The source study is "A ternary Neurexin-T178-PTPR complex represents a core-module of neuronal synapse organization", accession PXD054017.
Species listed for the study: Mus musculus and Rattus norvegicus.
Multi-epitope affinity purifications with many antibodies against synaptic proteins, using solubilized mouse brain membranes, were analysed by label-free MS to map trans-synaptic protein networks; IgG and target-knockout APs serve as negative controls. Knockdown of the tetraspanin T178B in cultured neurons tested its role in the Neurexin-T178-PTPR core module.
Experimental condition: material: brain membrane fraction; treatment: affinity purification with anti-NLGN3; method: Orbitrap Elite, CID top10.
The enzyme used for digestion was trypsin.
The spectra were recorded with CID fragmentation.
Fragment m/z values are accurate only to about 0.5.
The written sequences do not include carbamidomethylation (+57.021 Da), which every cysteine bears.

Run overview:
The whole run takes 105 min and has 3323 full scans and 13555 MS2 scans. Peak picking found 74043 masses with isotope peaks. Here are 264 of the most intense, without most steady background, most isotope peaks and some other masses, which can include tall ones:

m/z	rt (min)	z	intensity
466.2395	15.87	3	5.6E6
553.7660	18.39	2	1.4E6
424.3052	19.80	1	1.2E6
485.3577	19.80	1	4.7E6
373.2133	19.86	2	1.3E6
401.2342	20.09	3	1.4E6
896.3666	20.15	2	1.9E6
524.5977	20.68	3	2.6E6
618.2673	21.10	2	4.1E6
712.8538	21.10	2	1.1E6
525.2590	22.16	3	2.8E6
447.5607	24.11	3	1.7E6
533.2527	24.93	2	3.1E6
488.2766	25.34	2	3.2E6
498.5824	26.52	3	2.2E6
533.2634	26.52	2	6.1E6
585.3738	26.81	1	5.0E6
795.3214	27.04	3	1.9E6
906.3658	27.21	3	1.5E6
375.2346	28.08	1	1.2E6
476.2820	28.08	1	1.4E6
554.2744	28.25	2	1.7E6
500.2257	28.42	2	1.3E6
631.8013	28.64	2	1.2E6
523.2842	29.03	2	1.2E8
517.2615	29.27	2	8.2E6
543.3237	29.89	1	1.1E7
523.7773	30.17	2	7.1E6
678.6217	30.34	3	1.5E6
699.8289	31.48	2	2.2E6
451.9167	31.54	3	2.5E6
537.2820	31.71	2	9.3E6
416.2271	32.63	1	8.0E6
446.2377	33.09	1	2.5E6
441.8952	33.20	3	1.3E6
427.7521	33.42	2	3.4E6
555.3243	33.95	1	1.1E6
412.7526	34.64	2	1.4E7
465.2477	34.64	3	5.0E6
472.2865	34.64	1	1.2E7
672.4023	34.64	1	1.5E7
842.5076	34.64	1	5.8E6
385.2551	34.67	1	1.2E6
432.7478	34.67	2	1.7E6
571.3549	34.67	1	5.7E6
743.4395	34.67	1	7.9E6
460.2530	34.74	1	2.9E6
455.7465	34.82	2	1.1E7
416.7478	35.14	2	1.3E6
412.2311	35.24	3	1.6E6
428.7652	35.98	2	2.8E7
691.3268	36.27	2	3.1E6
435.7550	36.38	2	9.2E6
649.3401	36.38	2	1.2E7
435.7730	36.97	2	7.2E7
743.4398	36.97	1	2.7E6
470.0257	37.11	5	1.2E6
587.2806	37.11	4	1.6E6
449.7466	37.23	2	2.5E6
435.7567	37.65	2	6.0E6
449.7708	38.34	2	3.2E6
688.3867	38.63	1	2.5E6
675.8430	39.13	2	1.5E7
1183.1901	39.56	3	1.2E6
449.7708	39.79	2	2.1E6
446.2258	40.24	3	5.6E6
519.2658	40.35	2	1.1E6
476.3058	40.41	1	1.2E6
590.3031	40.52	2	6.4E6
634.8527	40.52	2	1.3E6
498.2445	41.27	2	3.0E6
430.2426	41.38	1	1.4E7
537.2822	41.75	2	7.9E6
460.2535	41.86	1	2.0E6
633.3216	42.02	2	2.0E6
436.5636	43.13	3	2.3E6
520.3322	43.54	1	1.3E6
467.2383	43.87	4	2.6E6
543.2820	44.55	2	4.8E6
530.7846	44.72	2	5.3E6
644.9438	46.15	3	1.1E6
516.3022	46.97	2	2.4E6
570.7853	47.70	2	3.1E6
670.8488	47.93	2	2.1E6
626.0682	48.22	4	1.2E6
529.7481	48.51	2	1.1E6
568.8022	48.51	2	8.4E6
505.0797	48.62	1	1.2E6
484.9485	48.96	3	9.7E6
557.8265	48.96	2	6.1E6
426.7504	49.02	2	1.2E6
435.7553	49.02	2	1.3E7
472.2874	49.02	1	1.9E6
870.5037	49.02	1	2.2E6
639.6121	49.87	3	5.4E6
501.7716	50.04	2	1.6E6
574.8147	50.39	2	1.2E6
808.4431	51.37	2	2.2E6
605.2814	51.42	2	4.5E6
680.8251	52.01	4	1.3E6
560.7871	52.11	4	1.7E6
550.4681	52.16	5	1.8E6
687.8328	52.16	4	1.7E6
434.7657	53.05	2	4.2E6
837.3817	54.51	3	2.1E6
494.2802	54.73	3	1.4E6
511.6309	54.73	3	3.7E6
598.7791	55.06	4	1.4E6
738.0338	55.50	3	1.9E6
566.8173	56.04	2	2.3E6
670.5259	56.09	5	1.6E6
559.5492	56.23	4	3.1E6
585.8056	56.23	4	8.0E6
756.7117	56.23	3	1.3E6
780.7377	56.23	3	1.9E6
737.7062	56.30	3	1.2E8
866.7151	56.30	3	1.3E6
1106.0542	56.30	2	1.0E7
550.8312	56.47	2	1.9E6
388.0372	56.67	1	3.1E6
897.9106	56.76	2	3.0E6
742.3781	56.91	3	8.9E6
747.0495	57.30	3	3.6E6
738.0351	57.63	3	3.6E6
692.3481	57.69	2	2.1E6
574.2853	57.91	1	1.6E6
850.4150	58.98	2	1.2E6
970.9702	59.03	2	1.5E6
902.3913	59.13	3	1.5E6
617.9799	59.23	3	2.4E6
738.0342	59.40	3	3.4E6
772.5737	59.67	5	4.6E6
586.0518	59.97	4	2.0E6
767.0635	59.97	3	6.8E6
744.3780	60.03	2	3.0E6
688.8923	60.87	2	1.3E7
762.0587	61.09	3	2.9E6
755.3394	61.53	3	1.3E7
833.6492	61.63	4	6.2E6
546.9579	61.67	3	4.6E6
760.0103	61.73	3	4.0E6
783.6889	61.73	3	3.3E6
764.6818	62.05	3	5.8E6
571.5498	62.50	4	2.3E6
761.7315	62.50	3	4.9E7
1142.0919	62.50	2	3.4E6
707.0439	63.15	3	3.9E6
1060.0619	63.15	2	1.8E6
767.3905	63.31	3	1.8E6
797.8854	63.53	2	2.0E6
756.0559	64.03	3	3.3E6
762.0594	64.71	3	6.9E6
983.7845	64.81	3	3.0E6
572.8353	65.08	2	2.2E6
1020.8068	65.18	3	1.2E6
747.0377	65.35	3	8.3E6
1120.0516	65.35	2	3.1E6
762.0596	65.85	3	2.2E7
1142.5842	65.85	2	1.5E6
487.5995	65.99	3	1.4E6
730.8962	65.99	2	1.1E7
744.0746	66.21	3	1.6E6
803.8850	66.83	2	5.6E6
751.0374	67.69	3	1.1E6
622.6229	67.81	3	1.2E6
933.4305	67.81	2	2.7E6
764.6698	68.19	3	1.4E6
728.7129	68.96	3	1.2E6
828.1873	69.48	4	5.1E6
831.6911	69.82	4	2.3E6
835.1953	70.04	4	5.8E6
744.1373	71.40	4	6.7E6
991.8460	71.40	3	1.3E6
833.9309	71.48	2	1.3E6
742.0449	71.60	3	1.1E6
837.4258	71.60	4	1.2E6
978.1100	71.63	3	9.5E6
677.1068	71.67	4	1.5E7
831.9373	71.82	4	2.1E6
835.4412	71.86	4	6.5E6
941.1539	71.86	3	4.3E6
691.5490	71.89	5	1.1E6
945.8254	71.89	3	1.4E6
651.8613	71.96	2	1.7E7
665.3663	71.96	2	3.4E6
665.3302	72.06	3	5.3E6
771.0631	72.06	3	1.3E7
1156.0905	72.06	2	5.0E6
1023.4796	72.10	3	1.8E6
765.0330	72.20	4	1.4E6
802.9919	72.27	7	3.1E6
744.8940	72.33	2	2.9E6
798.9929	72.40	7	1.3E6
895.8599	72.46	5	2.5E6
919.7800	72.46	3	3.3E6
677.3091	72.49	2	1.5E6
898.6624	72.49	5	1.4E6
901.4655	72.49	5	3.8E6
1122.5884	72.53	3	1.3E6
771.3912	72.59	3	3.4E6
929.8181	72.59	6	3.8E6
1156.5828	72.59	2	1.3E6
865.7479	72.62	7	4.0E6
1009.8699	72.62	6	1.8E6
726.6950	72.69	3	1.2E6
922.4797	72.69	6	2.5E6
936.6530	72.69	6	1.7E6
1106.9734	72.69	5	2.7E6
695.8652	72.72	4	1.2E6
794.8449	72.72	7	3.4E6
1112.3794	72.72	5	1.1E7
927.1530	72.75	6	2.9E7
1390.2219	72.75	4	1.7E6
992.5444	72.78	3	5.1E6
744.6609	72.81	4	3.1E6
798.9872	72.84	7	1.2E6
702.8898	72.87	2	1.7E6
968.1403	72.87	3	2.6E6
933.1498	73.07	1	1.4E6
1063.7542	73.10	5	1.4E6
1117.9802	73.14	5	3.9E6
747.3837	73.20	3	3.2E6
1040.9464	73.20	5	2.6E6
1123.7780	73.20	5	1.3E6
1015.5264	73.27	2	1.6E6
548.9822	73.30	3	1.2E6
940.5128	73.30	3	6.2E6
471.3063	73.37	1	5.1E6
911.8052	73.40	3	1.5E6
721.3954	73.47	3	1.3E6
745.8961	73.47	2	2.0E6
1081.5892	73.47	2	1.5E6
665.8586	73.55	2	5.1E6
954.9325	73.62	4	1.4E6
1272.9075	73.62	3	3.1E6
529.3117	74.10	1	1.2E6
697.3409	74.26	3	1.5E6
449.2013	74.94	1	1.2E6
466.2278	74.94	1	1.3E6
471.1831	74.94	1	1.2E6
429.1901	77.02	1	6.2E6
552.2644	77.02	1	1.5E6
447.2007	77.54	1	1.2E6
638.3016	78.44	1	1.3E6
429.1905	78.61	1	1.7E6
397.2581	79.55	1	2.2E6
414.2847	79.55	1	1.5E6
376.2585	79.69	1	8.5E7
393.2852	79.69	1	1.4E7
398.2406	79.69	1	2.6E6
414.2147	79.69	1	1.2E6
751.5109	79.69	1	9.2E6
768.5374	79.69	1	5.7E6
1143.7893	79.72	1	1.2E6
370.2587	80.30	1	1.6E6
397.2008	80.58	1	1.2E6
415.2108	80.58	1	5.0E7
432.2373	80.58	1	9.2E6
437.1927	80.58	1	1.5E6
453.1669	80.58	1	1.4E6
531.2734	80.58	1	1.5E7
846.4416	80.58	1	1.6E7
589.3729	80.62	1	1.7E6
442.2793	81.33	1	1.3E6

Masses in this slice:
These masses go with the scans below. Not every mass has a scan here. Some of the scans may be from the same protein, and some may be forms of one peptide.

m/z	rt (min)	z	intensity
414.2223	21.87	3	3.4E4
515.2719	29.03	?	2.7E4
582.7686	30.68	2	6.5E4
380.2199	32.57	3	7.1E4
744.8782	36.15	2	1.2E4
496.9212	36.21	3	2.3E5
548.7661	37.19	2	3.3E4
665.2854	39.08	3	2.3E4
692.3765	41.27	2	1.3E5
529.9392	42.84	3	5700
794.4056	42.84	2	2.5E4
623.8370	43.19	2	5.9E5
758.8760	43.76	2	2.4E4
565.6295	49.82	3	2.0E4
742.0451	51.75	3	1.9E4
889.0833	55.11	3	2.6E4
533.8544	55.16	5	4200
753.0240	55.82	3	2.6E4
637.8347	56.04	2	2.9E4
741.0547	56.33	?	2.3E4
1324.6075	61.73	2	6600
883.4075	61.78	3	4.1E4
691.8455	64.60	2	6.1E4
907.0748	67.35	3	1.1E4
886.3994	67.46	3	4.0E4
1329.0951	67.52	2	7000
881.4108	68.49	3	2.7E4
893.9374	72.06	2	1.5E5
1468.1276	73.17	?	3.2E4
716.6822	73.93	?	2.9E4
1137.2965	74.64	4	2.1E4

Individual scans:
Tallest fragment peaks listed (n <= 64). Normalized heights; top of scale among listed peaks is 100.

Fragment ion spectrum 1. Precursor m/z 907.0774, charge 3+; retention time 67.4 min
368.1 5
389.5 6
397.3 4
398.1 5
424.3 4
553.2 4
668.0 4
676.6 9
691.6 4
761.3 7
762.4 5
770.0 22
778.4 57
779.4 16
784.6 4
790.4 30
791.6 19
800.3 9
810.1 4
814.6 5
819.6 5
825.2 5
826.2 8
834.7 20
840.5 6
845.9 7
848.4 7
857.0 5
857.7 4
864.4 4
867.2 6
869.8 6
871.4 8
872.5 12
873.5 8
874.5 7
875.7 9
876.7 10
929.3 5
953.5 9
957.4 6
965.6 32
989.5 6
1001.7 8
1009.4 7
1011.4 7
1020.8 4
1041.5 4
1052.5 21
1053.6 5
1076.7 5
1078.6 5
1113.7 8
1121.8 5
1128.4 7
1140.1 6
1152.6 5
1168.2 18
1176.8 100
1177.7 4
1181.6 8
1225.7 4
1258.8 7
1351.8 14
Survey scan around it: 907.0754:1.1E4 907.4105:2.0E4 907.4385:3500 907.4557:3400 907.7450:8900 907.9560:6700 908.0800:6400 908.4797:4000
Annotation: 424.3 -> y3 +NYK, 553.2 -> y4 +E, 778.4 -> y6 +PQ, 676.6 -> y11^2, 770.0 -> y12^2 +W, 834.7 -> y13^2 +E, 965.6 -> y15^2 +YV, 1176.8 -> y19^2, 368.1 -> b3 +GFY, 790.4 -> b7, 953.5 -> b8 +Y, 1052.5 -> b9 +V, 1181.6 -> b10 +E, 779.4 -> y6 iso1, 791.6 -> b7 iso1, 1053.6 -> b9 iso1
Suggested sequence: GFYPPDIYVEWQM(+15.99)NGQPQENYK, probability 90%
Source protein: Ig gamma-1 chain C region (P20759, Rattus norvegicus)

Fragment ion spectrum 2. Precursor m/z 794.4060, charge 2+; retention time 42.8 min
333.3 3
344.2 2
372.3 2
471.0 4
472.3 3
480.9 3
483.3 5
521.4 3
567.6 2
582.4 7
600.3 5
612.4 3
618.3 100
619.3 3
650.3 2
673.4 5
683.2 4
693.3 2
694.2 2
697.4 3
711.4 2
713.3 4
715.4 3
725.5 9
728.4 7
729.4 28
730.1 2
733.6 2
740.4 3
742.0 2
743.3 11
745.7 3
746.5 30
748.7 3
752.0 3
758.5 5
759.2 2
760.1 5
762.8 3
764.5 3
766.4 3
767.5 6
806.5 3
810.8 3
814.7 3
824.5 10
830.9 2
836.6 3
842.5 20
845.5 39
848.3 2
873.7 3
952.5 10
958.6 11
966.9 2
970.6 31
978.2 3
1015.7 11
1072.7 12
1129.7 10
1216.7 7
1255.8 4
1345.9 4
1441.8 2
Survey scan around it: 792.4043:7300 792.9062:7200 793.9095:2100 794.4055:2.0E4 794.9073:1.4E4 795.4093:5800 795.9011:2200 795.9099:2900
Annotation: 333.3 -> y3 +SVK, 521.4 -> y5 +GM, 618.3 -> y6 +P, 746.5 -> y7 +Q, 845.5 -> y8 +V, 958.6 -> y9 +L, 1015.7 -> y10 +G, 1072.7 -> y11 +G, 1129.7 -> y12 +G, 1216.7 -> y13 +S, 1345.9 -> y14 +E, 673.4 -> y14^2, 372.3 -> b3 +LEE, 743.3 -> b8, 842.5 -> b9 +V, 970.6 -> b10 +Q, 1255.8 -> b13 +PGM, 1441.8 -> b15 +SV, 728.4 -> y7-18, 729.4 -> y7-17, 612.4 -> b7-18, 725.5 -> b8-18, 824.5 -> b9-18, 952.5 -> b10-18, 344.2 -> a3, 715.4 -> a8, 619.3 -> y6 iso1
Suggested sequence: LEESGGGLVQPGMSVK, probability 99%
Source protein: Ig-like domain-containing protein (A0ABK0LLE7, Rattus norvegicus)

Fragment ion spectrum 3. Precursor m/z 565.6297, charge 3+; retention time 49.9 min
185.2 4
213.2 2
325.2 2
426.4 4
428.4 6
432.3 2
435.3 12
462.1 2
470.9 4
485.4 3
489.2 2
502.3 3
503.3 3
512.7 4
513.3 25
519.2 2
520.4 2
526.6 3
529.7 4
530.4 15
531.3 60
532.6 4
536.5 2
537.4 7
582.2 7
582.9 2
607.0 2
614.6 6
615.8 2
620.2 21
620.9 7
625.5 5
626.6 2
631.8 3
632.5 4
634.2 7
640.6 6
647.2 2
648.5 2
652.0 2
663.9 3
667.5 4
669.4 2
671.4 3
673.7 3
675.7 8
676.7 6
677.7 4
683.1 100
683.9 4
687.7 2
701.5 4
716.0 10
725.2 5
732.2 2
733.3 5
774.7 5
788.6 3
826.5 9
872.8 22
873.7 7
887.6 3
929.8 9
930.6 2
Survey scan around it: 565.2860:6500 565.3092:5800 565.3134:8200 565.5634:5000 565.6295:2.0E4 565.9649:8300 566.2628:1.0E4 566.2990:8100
Annotation: 428.4 -> y4, 701.5 -> y6 +SW, 435.3 -> y8^2 +PA, 470.9 -> y9^2 +A, 632.5 -> y12^2 +PPE, 432.3 -> b3 +RFQ, 826.5 -> b7, 683.1 -> b12^2
Suggested sequence: RFQPPEAPASWPGVR, probability 98%
Source protein: Neuroligin-2 (Nlgn2, Q69ZK9, Mus musculus)

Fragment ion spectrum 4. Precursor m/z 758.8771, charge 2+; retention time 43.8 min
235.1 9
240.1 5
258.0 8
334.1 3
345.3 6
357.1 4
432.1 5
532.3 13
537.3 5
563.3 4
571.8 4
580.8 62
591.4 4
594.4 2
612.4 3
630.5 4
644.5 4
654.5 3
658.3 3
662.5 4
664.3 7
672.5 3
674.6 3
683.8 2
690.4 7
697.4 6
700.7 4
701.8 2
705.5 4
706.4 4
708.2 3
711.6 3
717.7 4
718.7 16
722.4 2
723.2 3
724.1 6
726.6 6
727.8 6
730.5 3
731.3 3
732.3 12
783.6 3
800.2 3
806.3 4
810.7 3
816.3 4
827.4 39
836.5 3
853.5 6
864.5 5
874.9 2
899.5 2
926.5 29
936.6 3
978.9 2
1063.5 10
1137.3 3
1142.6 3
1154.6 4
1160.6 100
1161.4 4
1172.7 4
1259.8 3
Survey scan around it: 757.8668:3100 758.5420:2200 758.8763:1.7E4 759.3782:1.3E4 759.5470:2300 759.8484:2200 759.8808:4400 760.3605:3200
Annotation: 345.3 -> y3 +PTK, 432.1 -> y4 +S, 664.3 -> y6 +TM, 827.4 -> y7 +Y, 926.5 -> y8 +V, 1063.5 -> y9 +H, 532.3 -> y9^2, 1160.6 -> y10 +P, 580.8 -> y10^2, 258.0 -> b2 +(+27.99)-TQ, 357.1 -> b3 +V, 591.4 -> b5 +PH, 690.4 -> b6 +V, 853.5 -> b7 +Y, 1142.6 -> y10-18, 240.1 -> b2-18
Suggested sequence: (+27.99)-TQVPHVYTMSPTK, probability 65%; or T(+27.99)QVPHVYTMSPTK, probability 15%
Source protein: Ig gamma-1 chain C region (P20759, Rattus norvegicus), if the peptide is right

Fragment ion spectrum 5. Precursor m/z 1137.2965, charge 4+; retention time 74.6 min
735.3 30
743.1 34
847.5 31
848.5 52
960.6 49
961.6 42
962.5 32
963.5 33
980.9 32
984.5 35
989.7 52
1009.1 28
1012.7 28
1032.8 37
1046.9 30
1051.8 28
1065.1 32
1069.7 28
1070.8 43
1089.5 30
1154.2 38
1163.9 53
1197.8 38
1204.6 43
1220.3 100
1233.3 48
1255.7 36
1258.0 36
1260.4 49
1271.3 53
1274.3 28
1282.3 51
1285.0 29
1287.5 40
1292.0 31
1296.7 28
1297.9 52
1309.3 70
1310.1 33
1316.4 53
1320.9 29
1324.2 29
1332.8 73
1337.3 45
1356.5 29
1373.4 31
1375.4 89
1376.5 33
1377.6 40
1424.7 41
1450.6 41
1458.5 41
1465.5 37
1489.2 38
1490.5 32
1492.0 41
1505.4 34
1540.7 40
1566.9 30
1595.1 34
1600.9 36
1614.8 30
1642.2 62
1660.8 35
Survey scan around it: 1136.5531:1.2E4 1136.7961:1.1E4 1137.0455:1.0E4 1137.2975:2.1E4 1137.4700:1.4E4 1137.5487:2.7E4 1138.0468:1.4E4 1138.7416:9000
Annotation: none made
Suggested sequence: unknown

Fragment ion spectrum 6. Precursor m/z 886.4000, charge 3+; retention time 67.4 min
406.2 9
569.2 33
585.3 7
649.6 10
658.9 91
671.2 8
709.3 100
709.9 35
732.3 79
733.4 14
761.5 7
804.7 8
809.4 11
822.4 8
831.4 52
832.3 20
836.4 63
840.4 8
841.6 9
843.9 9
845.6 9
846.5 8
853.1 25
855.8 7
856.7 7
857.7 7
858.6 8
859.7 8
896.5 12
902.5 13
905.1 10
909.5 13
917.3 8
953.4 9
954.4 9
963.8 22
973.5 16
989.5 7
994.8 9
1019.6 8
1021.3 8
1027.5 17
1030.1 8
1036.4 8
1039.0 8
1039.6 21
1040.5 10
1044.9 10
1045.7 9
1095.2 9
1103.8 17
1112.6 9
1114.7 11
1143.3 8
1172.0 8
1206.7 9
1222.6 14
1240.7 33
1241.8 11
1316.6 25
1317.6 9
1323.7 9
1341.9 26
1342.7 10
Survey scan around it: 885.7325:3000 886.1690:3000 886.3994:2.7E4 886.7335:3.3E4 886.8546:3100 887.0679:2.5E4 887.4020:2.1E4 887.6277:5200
Annotation: 406.2 -> y3 +CAR, 569.2 -> y4 +Y, 732.3 -> y5 +Y, 831.4 -> y6 +V, 902.5 -> y7 +A, 989.5 -> y8 +S, 1316.6 -> y11 +PDD, 658.9 -> y11^2, 709.3 -> y12^2 +T, 809.4 -> y14^2 +SL, 853.1 -> y15^2 +S, 909.5 -> y16^2 +L, 973.5 -> y17^2 +Q, 1039.0 -> y18^2 +M, 1112.6 -> y19^2 +F, 840.4 -> b8, 953.4 -> b9 +L, 1240.7 -> b12 +SSL, 1341.9 -> b13 +T, 963.8 -> b19^2, 1044.9 -> b20^2 +Y, 1206.7 -> b22^2 +YC, 1030.1 -> y18-18^2, 822.4 -> b8-18, 1222.6 -> b12-18, 1323.7 -> b13-18, 905.1 -> b18-18^2, 733.4 -> y5 iso1, 832.3 -> y6 iso1, 1241.8 -> b12 iso1, 1317.6 -> y11 iso1, 1342.7 -> b13 iso1
Suggested sequence: SSSTAFMQLSSLTPDDSAVYYCAR, probability 99%
Source protein: Ig-like domain-containing protein (A0ABK0LF31, Rattus norvegicus)

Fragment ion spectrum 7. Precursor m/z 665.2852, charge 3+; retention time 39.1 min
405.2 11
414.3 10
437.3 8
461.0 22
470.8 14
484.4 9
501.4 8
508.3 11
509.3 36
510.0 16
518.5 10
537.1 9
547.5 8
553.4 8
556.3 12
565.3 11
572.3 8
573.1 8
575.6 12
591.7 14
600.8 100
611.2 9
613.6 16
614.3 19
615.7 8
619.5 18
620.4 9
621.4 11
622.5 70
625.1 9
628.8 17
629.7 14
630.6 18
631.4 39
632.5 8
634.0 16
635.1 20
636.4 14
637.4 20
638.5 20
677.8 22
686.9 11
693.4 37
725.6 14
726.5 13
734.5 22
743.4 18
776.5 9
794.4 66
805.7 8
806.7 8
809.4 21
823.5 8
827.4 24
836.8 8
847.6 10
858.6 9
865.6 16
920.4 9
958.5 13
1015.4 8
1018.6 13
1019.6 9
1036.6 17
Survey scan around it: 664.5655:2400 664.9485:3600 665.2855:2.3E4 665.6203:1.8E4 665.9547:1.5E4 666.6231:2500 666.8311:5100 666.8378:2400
Annotation: 509.3 -> y4, 622.5 -> y5 +I, 693.4 -> y6 +A, 794.4 -> y7 +T, 865.6 -> y8 +A, 1036.6 -> y10 +GN, 635.1 -> y12^2 +TM, 437.3 -> b4, 827.4 -> b7 +CET, 414.3 -> b7^2, 958.5 -> b8 +M, 1015.4 -> b9 +G, 508.3 -> b9^2, 565.3 -> b10^2 +N, 600.8 -> b11^2 +A, 686.9 -> b13^2 +TA, 743.4 -> b14^2 +I, 823.5 -> b15^2 +C, 809.4 -> b7-18
Suggested sequence: HLDACETMGNATAICSDK, probability 99%
Source protein: Plasma membrane calcium-transporting ATPase 1 (Atp2b1, G5E829, Mus musculus) (or a close relative)

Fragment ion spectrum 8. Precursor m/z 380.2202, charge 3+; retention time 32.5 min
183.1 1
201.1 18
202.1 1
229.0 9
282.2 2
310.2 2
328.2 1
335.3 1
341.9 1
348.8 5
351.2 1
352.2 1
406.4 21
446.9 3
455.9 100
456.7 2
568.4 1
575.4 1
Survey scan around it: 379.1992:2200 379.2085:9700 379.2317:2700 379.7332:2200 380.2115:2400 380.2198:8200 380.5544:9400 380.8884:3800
Annotation: 406.4 -> y7^2
Suggested sequence: (+27.99)-NGQKARPLAR, probability 35%
Source protein: Vacuolar protein sorting-associated protein 18 homolog (Vps18, Q8R307, Mus musculus), if the peptide is right

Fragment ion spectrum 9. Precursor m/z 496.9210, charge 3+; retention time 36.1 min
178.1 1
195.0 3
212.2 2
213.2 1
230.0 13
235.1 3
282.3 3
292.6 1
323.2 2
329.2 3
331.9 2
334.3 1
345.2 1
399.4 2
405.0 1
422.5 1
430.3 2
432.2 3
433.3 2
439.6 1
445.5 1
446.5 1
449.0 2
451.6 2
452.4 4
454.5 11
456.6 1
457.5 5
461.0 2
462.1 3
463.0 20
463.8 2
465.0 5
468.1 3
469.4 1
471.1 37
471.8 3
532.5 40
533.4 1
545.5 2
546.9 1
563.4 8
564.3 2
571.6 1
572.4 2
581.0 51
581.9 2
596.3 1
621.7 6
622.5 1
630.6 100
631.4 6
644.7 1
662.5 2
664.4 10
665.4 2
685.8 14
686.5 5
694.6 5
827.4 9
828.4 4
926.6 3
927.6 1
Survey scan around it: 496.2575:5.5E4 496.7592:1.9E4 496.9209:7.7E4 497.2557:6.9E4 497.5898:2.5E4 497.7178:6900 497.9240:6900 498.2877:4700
Annotation: 432.2 -> y4, 664.4 -> y6 +TM, 827.4 -> y7 +Y, 532.5 -> y9^2 +HV, 581.0 -> y10^2 +P, 630.6 -> y11^2 +V, 694.6 -> y12^2 +Q, 230.0 -> b2 +TQ, 329.2 -> b3 +V, 331.9 -> b6^2 +PHV, 212.2 -> b2-18, 685.8 -> y12-17^2 or y12-18^2, 665.4 -> y6 iso1, 828.4 -> y7 iso1
Suggested sequence: TQVPHVYTMSPTK, probability 99%
Source protein: Ig gamma-1 chain C region (P20759, Rattus norvegicus)

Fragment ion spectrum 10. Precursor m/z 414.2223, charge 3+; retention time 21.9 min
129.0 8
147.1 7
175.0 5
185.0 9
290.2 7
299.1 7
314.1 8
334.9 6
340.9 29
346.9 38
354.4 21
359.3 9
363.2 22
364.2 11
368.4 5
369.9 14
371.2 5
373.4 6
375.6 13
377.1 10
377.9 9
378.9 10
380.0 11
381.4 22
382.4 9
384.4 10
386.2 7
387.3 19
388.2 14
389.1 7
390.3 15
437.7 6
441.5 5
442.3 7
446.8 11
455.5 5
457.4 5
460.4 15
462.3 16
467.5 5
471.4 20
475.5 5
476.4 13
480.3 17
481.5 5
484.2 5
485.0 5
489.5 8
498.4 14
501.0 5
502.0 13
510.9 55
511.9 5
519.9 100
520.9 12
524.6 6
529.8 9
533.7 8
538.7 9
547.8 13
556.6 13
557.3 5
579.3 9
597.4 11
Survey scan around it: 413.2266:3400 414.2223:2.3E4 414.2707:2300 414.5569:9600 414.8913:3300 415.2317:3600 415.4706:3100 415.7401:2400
Annotation: 147.1 -> y1 +K, 359.3 -> y3 +LV, 460.4 -> y4 +T, 597.4 -> y5 +H, 363.2 -> y6^2 +K, 471.4 -> y8^2 +TD, 519.9 -> y9^2 +P, 346.9 -> y9^3, 498.4 -> b9^2, 547.8 -> b10^2 +V, 510.9 -> y9-18^2, 185.0 -> b2-18
Suggested sequence: (+27.99)-SSPTDKHTLVK, probability 45%; or S(+27.99)SPTDKHTLVK, probability 20%; or SS(+27.99)PTDKHTLVK, probability 20%
Source protein: Plasma membrane calcium-transporting ATPase 1 (Atp2b1, G5E829, Mus musculus) (or a close relative)

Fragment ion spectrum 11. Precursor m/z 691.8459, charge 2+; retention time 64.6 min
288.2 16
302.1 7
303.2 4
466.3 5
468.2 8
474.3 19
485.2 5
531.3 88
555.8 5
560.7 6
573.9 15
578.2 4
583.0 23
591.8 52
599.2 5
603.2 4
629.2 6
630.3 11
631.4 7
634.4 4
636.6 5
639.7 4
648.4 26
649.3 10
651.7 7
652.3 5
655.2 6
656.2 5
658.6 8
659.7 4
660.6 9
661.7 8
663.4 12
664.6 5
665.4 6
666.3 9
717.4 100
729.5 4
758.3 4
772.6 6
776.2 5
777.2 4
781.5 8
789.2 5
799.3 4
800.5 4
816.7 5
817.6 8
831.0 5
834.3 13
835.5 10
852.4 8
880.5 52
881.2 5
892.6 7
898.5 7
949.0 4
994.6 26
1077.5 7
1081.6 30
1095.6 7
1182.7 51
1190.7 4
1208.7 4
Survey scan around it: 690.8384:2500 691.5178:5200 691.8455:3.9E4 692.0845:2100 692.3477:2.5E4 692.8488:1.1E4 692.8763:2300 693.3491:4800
Annotation: 288.2 -> y2 +IR, 474.3 -> y3 +W, 531.3 -> y4 +G, 717.4 -> y5 +W, 880.5 -> y6 +Y, 994.6 -> y7 +N, 1081.6 -> y8 +S, 1182.7 -> y9 +T, 591.8 -> y9^2, 302.1 -> b3 +SIT, 666.3 -> b6 +SNY, 852.4 -> b7 +W, 1095.6 -> b9 +GW, 1208.7 -> b10 +I, 583.0 -> y9-18^2, 485.2 -> b5-18, 834.3 -> b7-18, 1077.5 -> b9-18, 1190.7 -> b10-18, 648.4 -> b6-18 or y10^2
Suggested sequence: SITSNYWGWIR, probability 99%
Source protein: Ig-like domain-containing protein (AABR07065781.1, D4ADK9, Rattus norvegicus)

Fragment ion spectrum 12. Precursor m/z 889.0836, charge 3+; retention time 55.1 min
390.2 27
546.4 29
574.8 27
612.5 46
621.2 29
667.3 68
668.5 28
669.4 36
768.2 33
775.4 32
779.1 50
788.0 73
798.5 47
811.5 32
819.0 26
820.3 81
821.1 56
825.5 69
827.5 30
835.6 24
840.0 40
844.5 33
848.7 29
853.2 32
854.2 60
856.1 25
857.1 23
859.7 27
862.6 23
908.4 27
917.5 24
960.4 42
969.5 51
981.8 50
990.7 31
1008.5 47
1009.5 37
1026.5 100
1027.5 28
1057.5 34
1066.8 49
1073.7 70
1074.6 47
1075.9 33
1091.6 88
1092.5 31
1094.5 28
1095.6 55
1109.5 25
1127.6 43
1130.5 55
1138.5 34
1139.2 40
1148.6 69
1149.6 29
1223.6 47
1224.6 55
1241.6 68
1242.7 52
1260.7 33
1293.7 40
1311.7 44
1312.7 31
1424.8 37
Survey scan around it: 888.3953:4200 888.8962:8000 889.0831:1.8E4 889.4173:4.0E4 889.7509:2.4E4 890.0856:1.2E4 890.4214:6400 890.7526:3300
Annotation: 390.2 -> y3 +NEK, 667.3 -> y5 +NY, 825.5 -> y7 +GT, 969.5 -> y9 +SG, 1026.5 -> y10 +G, 1127.6 -> y11 +T, 1241.6 -> y12 +N, 621.2 -> y12^2, 788.0 -> y15^2 +GYI, 844.5 -> y16^2 +I, 990.7 -> y18^2 +EY, 1075.9 -> y20^2 +GL, 1091.6 -> b10, 546.4 -> b10^2, 1148.6 -> b11 +G, 574.8 -> b11^2, 1311.7 -> b12 +Y, 1424.8 -> b13 +I, 820.3 -> b15^2 +NT, 848.7 -> b16^2 +G, 1138.5 -> b22^2, 1109.5 -> y11-18, 835.6 -> y16-18^2, 960.4 -> b9-18, 840.0 -> b16-18^2, 1027.5 -> y10 iso1, 1092.5 -> b10 iso1, 1149.6 -> b11 iso1, 1242.7 -> y12 iso1, 1312.7 -> b12 iso1
Suggested sequence: QTTGQGLEYIGYINTGSGGTNYNEK, probability 99%
Source protein: Ig-like domain-containing protein (A0ABK0LF31, Rattus norvegicus)

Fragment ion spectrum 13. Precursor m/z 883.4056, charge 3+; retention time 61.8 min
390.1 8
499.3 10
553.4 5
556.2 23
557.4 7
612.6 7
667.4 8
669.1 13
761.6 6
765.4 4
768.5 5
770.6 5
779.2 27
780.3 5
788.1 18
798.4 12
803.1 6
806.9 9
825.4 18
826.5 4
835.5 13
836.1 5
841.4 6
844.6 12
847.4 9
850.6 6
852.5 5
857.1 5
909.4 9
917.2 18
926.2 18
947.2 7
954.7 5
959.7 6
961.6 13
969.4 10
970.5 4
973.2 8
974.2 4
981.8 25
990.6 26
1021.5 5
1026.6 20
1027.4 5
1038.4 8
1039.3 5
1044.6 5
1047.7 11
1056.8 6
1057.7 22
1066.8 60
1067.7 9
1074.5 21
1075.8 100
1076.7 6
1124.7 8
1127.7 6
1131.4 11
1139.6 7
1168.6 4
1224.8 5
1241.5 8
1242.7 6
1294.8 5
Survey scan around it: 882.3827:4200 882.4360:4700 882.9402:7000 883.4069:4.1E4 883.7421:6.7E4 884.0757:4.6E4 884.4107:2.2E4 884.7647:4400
Compared with scan 12, this peptide measures about 17.03 Da lighter. Shared peaks include that scan's y7, y9, y10, y12, y15^2, y16^2, y18^2 and y20^2. Shifted by that mass: that scan's b10 to 1074.5, b11 to 1131.4, b12 to 1294.8.
Annotation: 390.1 -> y3 +NEK, 553.4 -> y4 +Y, 667.4 -> y5 +N, 768.5 -> y6 +T, 825.4 -> y7 +G, 969.4 -> y9 +SG, 1026.6 -> y10 +G, 1241.5 -> y12 +NT, 788.1 -> y15^2 +GYI, 844.6 -> y16^2 +I, 926.2 -> y17^2 +Y, 990.6 -> y18^2 +E, 1075.8 -> y20^2 +GL, 1139.6 -> y21^2 +Q, 499.3 -> b5, 556.2 -> b6 +G, 798.4 -> b8 +LE, 961.6 -> b9 +Y, 1074.5 -> b10 +I, 1131.4 -> b11 +G, 1294.8 -> b12 +Y, 761.6 -> b14^2 +IN, 835.5 -> y16-18^2, 1066.8 -> y20-18^2, 669.1 -> y13-18^2 or b7, 826.5 -> y7 iso1, 970.5 -> y9 iso1, 1027.4 -> y10 iso1
Suggested sequence: (-17.03)-QTTGQGLEYIGYINTGSGGTNYNEK, probability 99%
Source protein: Ig-like domain-containing protein (A0ABK0LF31, Rattus norvegicus)

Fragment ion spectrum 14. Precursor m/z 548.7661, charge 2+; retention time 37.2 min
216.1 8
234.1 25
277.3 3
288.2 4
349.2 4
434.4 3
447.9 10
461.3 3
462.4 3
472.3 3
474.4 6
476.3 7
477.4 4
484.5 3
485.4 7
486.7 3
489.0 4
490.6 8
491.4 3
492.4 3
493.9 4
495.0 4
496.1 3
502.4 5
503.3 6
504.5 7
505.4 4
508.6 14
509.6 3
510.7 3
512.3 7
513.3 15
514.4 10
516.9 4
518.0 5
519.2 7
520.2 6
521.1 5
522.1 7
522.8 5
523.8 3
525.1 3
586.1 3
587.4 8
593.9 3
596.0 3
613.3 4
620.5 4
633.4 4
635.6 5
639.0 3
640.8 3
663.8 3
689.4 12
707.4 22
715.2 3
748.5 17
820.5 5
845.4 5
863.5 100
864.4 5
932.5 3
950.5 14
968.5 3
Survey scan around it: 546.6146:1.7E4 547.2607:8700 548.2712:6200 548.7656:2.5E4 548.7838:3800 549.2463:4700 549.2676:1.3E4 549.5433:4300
Annotation: 234.1 -> y2 +SK, 349.2 -> y3 +D, 707.4 -> y6 +SRD, 820.5 -> y7 +I, 277.3 -> b2 +(+27.99)-FT, 633.4 -> b5 +ISR, 748.5 -> b6 +D, 863.5 -> b7 +D, 950.5 -> b8 +S, 689.4 -> y6-18, 845.4 -> b7-18, 932.5 -> b8-18, 864.4 -> b7 iso1
Suggested sequence: (+27.99)-FTISRDDSK, probability 85%
Source protein: Ig-like domain-containing protein (A0ABK0LLE7, Rattus norvegicus)

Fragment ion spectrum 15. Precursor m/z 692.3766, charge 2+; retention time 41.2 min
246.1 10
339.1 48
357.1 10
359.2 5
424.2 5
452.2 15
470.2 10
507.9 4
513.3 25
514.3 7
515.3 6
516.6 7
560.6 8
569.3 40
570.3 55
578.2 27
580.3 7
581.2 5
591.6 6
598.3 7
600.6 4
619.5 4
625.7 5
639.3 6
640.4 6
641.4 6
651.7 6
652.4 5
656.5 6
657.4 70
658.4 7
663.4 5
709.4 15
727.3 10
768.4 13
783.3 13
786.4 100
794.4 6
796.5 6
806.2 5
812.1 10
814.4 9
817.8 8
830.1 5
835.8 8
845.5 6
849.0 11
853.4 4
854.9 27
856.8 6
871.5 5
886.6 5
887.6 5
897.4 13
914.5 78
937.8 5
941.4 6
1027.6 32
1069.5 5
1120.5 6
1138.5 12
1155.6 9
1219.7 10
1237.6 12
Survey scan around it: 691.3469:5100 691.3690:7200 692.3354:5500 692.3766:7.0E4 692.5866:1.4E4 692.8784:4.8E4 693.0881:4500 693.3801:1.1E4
Annotation: 246.1 -> y2 +VK, 359.2 -> y3 +L, 513.3 -> y5 +PG, 570.3 -> y6 +G, 657.4 -> y7 +S, 786.4 -> y8 +E, 914.5 -> y9 +Q, 1027.6 -> y10 +L, 1155.6 -> y11 +Q, 578.2 -> y11^2, 357.1 -> b3 +EVQ, 470.2 -> b4 +L, 598.3 -> b5 +Q, 727.3 -> b6 +E, 814.4 -> b7 +S, 871.5 -> b8 +G, 1138.5 -> b11 +PGL, 1237.6 -> b12 +V, 768.4 -> y8-18, 897.4 -> y9-17, 569.3 -> y11-18^2, 339.1 -> b3-18, 452.2 -> b4-18, 580.3 -> b5-18, 709.4 -> b6-18, 796.5 -> b7-18, 853.4 -> b8-18, 1120.5 -> b11-18, 1219.7 -> b12-18, 658.4 -> y7 iso1
Suggested sequence: EVQLQESGPGLVK, probability 70%; or EVQIQESGPGLVK, probability 30%
Source protein: Ig-like domain-containing protein (AABR07065781.1, D4ADK9, Rattus norvegicus)

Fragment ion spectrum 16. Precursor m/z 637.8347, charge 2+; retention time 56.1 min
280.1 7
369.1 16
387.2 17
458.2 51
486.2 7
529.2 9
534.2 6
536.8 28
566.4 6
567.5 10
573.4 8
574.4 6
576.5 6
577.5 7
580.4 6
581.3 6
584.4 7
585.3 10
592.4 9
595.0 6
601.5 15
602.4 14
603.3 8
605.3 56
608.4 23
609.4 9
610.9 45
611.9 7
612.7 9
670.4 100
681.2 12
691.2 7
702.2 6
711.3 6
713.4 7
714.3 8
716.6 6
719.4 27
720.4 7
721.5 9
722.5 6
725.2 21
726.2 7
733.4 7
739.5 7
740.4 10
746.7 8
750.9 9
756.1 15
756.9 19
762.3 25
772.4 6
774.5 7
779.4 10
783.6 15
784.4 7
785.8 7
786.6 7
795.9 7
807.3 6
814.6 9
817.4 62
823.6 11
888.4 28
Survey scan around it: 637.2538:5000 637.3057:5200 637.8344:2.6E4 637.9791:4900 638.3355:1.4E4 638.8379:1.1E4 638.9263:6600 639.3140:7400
Annotation: 486.2 -> y4, 573.4 -> y5 +S, 670.4 -> y6 +P, 817.4 -> y7 +F, 888.4 -> y8 +A, 387.2 -> b4, 458.2 -> b5 +A, 605.3 -> b6 +F, 369.1 -> b4-18
Suggested sequence: (+27.99)-VTSAAFPSPIEK, probability 85%
Source protein: Ig gamma-1 chain C region (P20759, Rattus norvegicus)

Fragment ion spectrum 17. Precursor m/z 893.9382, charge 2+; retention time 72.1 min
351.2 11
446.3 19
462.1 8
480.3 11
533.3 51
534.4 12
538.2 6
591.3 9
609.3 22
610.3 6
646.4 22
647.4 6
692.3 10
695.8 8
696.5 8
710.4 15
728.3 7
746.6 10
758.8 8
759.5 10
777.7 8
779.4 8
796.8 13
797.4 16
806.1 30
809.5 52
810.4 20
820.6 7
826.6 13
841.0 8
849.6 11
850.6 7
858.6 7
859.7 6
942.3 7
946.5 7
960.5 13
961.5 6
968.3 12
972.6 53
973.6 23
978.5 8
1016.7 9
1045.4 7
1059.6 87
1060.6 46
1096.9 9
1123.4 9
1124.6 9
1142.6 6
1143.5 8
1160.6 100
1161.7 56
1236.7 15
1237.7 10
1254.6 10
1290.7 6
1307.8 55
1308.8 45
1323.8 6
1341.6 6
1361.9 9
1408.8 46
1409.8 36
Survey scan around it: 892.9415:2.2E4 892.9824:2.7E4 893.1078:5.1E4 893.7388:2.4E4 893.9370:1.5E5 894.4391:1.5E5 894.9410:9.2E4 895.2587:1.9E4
Annotation: 446.3 -> y3 +WIK, 533.3 -> y4 +S, 646.4 -> y5 +I, 809.5 -> y6 +Y, 972.6 -> y7 +Y, 1059.6 -> y8 +S, 1160.6 -> y9 +T, 1307.8 -> y10 +F, 1408.8 -> y11 +T, 858.6 -> y14^2 +SGY, 480.3 -> b5, 728.3 -> b7 +FT, 978.5 -> b9 +SY, 1254.6 -> b11 +YI, 1341.6 -> b12 +S, 1142.6 -> y9-18, 1143.5 -> y9-17, 1290.7 -> y10-17, 806.1 -> y13-18^2, 849.6 -> y14-18^2, 462.1 -> b5-18, 609.3 -> b6-18, 710.4 -> b7-18, 797.4 -> b8-18, 960.5 -> b9-18, 1236.7 -> b11-18, 1323.8 -> b12-18, 351.2 -> a4, 534.4 -> y4 iso1, 647.4 -> y5 iso1, 810.4 -> y6 iso1, 961.5 -> b9-18 iso1, 973.6 -> y7 iso1, 1060.6 -> y8 iso1, 1161.7 -> y9 iso1, 1237.7 -> b11-18 iso1, 1308.8 -> y10 iso1, 1409.8 -> y11 iso1
Suggested sequence: ASGYTFTSYYISWIK, probability 99%
Source protein: Ig-like domain-containing protein (A0ABK0LF31, Rattus norvegicus)

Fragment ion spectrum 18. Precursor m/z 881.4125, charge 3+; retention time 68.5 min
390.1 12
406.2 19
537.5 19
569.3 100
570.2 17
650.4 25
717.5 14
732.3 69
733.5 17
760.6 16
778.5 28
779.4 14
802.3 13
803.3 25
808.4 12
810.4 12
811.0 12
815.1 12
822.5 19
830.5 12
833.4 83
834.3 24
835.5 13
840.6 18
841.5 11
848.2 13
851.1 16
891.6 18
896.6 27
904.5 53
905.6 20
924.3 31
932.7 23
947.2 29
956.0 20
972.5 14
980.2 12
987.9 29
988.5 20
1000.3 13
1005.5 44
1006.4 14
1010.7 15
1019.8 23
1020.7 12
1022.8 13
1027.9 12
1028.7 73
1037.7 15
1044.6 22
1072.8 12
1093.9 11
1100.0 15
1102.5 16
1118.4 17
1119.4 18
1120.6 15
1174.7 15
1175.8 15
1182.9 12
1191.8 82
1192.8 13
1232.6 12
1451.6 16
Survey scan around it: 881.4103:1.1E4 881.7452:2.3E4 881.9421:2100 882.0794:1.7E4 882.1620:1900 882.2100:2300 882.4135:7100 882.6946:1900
Annotation: 406.2 -> y3 +CAR, 569.3 -> y4 +Y, 732.3 -> y5 +Y, 833.4 -> y6 +T, 904.5 -> y7 +A, 1005.5 -> y8 +T, 1451.6 -> y12, 390.1 -> b3 +NQF, 650.4 -> b5 +FL, 778.5 -> b6 +Q, 891.6 -> b7 +L, 956.0 -> b17^2, 1037.7 -> b18^2 +Y, 1102.5 -> y9-18, 717.5 -> y12-18^2, 896.6 -> b16-18^2, 947.2 -> b17-18^2, 1028.7 -> b18-18^2, 1191.8 -> y20-18^2 or b10, 570.2 -> y4 iso1, 733.5 -> y5 iso1, 779.4 -> b6 iso1, 834.3 -> y6 iso1, 1006.4 -> y8 iso1
Suggested sequence: NQFFLQLNSVTTEDTATYYCAR, probability 99%
Source protein: Ig-like domain-containing protein (AABR07065781.1, D4ADK9, Rattus norvegicus)

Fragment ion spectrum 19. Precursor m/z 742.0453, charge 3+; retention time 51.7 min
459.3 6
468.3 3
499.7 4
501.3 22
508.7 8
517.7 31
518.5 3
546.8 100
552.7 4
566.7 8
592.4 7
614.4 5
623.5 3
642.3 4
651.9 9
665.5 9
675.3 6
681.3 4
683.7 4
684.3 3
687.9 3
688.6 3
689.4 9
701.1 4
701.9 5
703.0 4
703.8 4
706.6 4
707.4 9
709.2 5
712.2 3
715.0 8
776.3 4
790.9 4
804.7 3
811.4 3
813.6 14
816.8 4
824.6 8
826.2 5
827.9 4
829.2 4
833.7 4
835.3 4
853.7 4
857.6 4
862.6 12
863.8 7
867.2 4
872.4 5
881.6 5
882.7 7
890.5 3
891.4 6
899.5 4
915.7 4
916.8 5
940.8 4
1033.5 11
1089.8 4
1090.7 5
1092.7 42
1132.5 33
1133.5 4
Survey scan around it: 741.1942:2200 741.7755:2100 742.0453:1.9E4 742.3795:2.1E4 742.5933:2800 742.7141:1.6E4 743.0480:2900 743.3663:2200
Annotation: 501.3 -> y5, 614.4 -> y6 +L, 824.6 -> y8 +PL, 881.6 -> y9 +G, 1092.7 -> y12 +PGG, 546.8 -> y12^2, 665.5 -> b7, 1033.5 -> b11, 1132.5 -> b12 +V, 862.6 -> b19^2, 468.3 -> b11-98^2, 623.5 -> b15-98^2, 651.9 -> b16-98^2, 813.6 -> b19-98^2, 1133.5 -> b12 iso1
Suggested sequence: RLSPPGGSGS(+79.97)GVPGGGPLLPTAGR, probability 35%; or RLS(+79.97)PPGGSGSGVPGGGPLLPTAGR, probability 35%; or RLSPPGGS(+79.97)GSGVPGGGPLLPTAGR, probability 15%
Source protein: Neuroligin-2 (Nlgn2, Q69ZK9, Mus musculus)

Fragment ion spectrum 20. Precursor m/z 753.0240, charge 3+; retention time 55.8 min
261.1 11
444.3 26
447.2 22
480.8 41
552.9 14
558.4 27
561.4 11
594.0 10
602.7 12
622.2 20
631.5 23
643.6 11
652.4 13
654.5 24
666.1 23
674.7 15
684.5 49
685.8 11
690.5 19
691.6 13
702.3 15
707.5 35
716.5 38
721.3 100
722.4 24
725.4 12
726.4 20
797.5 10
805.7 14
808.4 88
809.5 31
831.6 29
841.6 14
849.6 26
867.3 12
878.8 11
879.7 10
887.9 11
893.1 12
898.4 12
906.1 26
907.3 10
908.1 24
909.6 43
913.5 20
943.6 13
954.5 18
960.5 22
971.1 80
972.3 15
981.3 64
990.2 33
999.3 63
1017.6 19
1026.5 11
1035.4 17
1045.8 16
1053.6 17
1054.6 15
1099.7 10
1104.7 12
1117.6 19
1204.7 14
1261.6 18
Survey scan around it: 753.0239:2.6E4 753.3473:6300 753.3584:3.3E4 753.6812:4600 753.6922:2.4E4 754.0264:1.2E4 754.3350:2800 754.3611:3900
Annotation: 444.3 -> y4, 558.4 -> y5 +N, 721.3 -> y6 +Y, 808.4 -> y7 +S, 909.6 -> y8 +T, 1053.6 -> y10 +GS, 652.4 -> y12^2 +YS, 849.6 -> y16^2, 906.1 -> y17^2 +I, 999.3 -> y18^2 +W, 261.1 -> b2 +ME, 447.2 -> b3 +W, 867.3 -> b7, 954.5 -> b8 +S, 1117.6 -> b9 +Y, 1204.7 -> b10 +S, 1261.6 -> b11 +G, 631.5 -> b11^2, 674.7 -> b12^2 +S, 725.4 -> b13^2 +T, 594.0 -> b10-18^2, 716.5 -> b13-18^2, 841.6 -> b15-18^2, 898.4 -> b16-18^2, 722.4 -> y6 iso1, 809.5 -> y7 iso1
Suggested sequence: MEWIGHISYSGSTSYNPSLK, probability 99%
Source protein: Ig-like domain-containing protein (AABR07065781.1, D4ADK9, Rattus norvegicus)

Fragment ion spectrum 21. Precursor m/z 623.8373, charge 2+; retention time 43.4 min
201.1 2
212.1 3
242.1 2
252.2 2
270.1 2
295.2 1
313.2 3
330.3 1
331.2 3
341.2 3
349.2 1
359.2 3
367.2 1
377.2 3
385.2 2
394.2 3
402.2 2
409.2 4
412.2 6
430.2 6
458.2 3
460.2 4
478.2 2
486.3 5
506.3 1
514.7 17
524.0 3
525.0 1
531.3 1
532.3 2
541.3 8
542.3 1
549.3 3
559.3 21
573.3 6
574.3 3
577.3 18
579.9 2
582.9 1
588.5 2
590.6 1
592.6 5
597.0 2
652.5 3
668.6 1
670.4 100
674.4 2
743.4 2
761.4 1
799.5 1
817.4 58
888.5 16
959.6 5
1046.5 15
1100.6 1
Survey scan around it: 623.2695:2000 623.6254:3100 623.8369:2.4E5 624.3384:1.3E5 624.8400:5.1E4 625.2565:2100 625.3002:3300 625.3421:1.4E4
Against scan 16, the neutral mass is about 27.99 Da lighter. Shared peaks include scan 16's y4, y5, y6, y7 and y8. Shifted by that mass: that scan's b4 to 359.2, b5 to 430.2, b6 to 577.3.
Annotation: 486.3 -> y4, 573.3 -> y5 +S, 670.4 -> y6 +P, 817.4 -> y7 +F, 409.2 -> y7^2, 888.5 -> y8 +A, 959.6 -> y9 +A, 1046.5 -> y10 +S, 524.0 -> y10^2, 201.1 -> b2 +VT, 359.2 -> b4 +SA, 430.2 -> b5 +A, 577.3 -> b6 +F, 652.5 -> y6-18, 514.7 -> y10-18^2, 341.2 -> b4-18, 412.2 -> b5-18, 559.3 -> b6-18, 331.2 -> a4, 402.2 -> a5, 549.3 -> a6
Suggested sequence: VTSAAFPSPIEK, probability 99%
Source protein: Ig gamma-1 chain C region (P20759, Rattus norvegicus)

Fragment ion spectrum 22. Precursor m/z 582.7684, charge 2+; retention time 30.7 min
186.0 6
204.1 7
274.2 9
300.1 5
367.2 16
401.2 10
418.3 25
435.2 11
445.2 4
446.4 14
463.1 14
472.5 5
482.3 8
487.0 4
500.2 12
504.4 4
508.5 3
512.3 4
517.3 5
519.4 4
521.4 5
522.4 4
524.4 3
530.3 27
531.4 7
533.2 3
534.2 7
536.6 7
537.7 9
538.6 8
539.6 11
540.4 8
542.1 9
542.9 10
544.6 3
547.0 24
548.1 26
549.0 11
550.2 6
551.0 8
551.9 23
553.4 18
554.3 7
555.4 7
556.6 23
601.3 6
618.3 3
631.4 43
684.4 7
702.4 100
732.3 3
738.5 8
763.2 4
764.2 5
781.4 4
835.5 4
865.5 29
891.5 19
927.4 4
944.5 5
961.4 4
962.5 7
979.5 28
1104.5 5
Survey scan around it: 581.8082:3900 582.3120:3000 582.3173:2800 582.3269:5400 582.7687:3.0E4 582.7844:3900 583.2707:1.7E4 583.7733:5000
Annotation: 204.1 -> y2 +GK, 367.2 -> y3 +Y, 530.3 -> y4 +Y, 631.4 -> y5 +T, 702.4 -> y6 +A, 865.5 -> y7 +Y, 979.5 -> y8 +N, 186.0 -> b2 +AN, 300.1 -> b3 +N, 463.1 -> b4 +Y, 534.2 -> b5 +A, 961.4 -> b8 +TYY, 512.3 -> y4-18, 684.4 -> y6-18, 962.5 -> y8-17, 445.2 -> b4-18, 517.3 -> b5-17, 618.3 -> b6-17, 781.4 -> b7-17, 944.5 -> b8-17, 435.2 -> a4, 531.4 -> y4 iso1
Suggested sequence: ANNYATYYGK, probability 99%
Source protein: Ig-like domain-containing protein (A0ABK0LLE7, Rattus norvegicus)

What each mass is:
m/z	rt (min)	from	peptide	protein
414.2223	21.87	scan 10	(+27.99)-SSPTDKHTLVK (site uncertain)	Atp2b1 (or a close relative)
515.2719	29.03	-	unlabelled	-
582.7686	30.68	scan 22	ANNYATYYGK	Ig-like domain-containing protein (A0ABK0LLE7)
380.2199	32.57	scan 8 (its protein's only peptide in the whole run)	(+27.99)-NGQKARPLAR (only a guess)	Vps18, if the peptide is right (rests on one peptide)
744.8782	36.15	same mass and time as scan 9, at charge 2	TQVPHVYTMSPTK	Ig gamma-1 chain C region (P20759)
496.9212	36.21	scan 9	TQVPHVYTMSPTK	Ig gamma-1 chain C region (P20759)
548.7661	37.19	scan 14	(+27.99)-FTISRDDSK	Ig-like domain-containing protein (A0ABK0LLE7)
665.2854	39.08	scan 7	HLDACETMGNATAICSDK	Atp2b1 (or a close relative)
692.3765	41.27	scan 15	EVQLQESGPGLVK (I or L uncertain)	Ig-like domain-containing protein (D4ADK9)
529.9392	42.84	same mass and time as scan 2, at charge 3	LEESGGGLVQPGMSVK	Ig-like domain-containing protein (A0ABK0LLE7)
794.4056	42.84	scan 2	LEESGGGLVQPGMSVK	Ig-like domain-containing protein (A0ABK0LLE7)
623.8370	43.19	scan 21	VTSAAFPSPIEK	Ig gamma-1 chain C region (P20759)
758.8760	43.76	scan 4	(+27.99)-TQVPHVYTMSPTK (uncertain)	Ig gamma-1 chain C region (P20759), if the peptide is right
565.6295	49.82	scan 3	RFQPPEAPASWPGVR	Nlgn2
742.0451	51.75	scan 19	RLSPPGGSGS(+79.97)GVPGGGPLLPTAGR (site uncertain)	Nlgn2
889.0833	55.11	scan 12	QTTGQGLEYIGYINTGSGGTNYNEK	Ig-like domain-containing protein (A0ABK0LF31)
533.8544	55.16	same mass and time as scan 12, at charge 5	QTTGQGLEYIGYINTGSGGTNYNEK	Ig-like domain-containing protein (A0ABK0LF31)
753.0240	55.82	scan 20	MEWIGHISYSGSTSYNPSLK	Ig-like domain-containing protein (D4ADK9)
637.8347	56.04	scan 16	(+27.99)-VTSAAFPSPIEK	Ig gamma-1 chain C region (P20759)
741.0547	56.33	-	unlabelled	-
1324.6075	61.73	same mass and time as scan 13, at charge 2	(-17.03)-QTTGQGLEYIGYINTGSGGTNYNEK	Ig-like domain-containing protein (A0ABK0LF31)
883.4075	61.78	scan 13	(-17.03)-QTTGQGLEYIGYINTGSGGTNYNEK	Ig-like domain-containing protein (A0ABK0LF31)
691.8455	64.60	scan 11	SITSNYWGWIR	Ig-like domain-containing protein (D4ADK9)
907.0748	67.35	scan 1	GFYPPDIYVEWQM(+15.99)NGQPQENYK	Ig gamma-1 chain C region (P20759)
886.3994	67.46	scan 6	SSSTAFMQLSSLTPDDSAVYYCAR	Ig-like domain-containing protein (A0ABK0LF31)
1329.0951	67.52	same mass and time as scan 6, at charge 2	SSSTAFMQLSSLTPDDSAVYYCAR	Ig-like domain-containing protein (A0ABK0LF31)
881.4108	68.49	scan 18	NQFFLQLNSVTTEDTATYYCAR	Ig-like domain-containing protein (D4ADK9)
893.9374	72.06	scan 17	ASGYTFTSYYISWIK	Ig-like domain-containing protein (A0ABK0LF31)
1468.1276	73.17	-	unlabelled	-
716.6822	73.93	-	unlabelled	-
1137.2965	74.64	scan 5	unlabelled	-

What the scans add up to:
- Scans 1, 9, 16 and 21: 3 peptides of Ig gamma-1 chain C region (P20759, Rattus norvegicus). These scans cover residues 202-213, 222-234 and 250-271 of its 326 residues. Scan 4 may belong here too.
- Scans 2, 14 and 22: 3 peptides of Ig-like domain-containing protein (A0ABK0LLE7, Rattus norvegicus). These scans cover residues 30-45, 81-90 and 96-104 of its 133 residues.
- Scans 3 and 19: 2 peptides of Neuroligin-2 (Nlgn2, Q69ZK9, Mus musculus). These scans cover residues 83-97 and 712-735 of its 836 residues.
- Scans 6, 12, 13 and 17: 3 peptides of Ig-like domain-containing protein (A0ABK0LF31, Rattus norvegicus). These scans cover residues 24-63 and 75-98 of its 105 residues.
- Scans 7 and 10: 2 peptides of Plasma membrane calcium-transporting ATPase 1 (Atp2b1, G5E829, Mus musculus). These scans cover residues 459-476 and 768-778 of its 1220 residues. Each could also come from a close relative.
- Scans 11, 15, 18 and 20: 4 peptides of Ig-like domain-containing protein (AABR07065781.1, D4ADK9, Rattus norvegicus). These scans cover residues 1-13, 28-38, 45-64 and 76-97 of its 129 residues.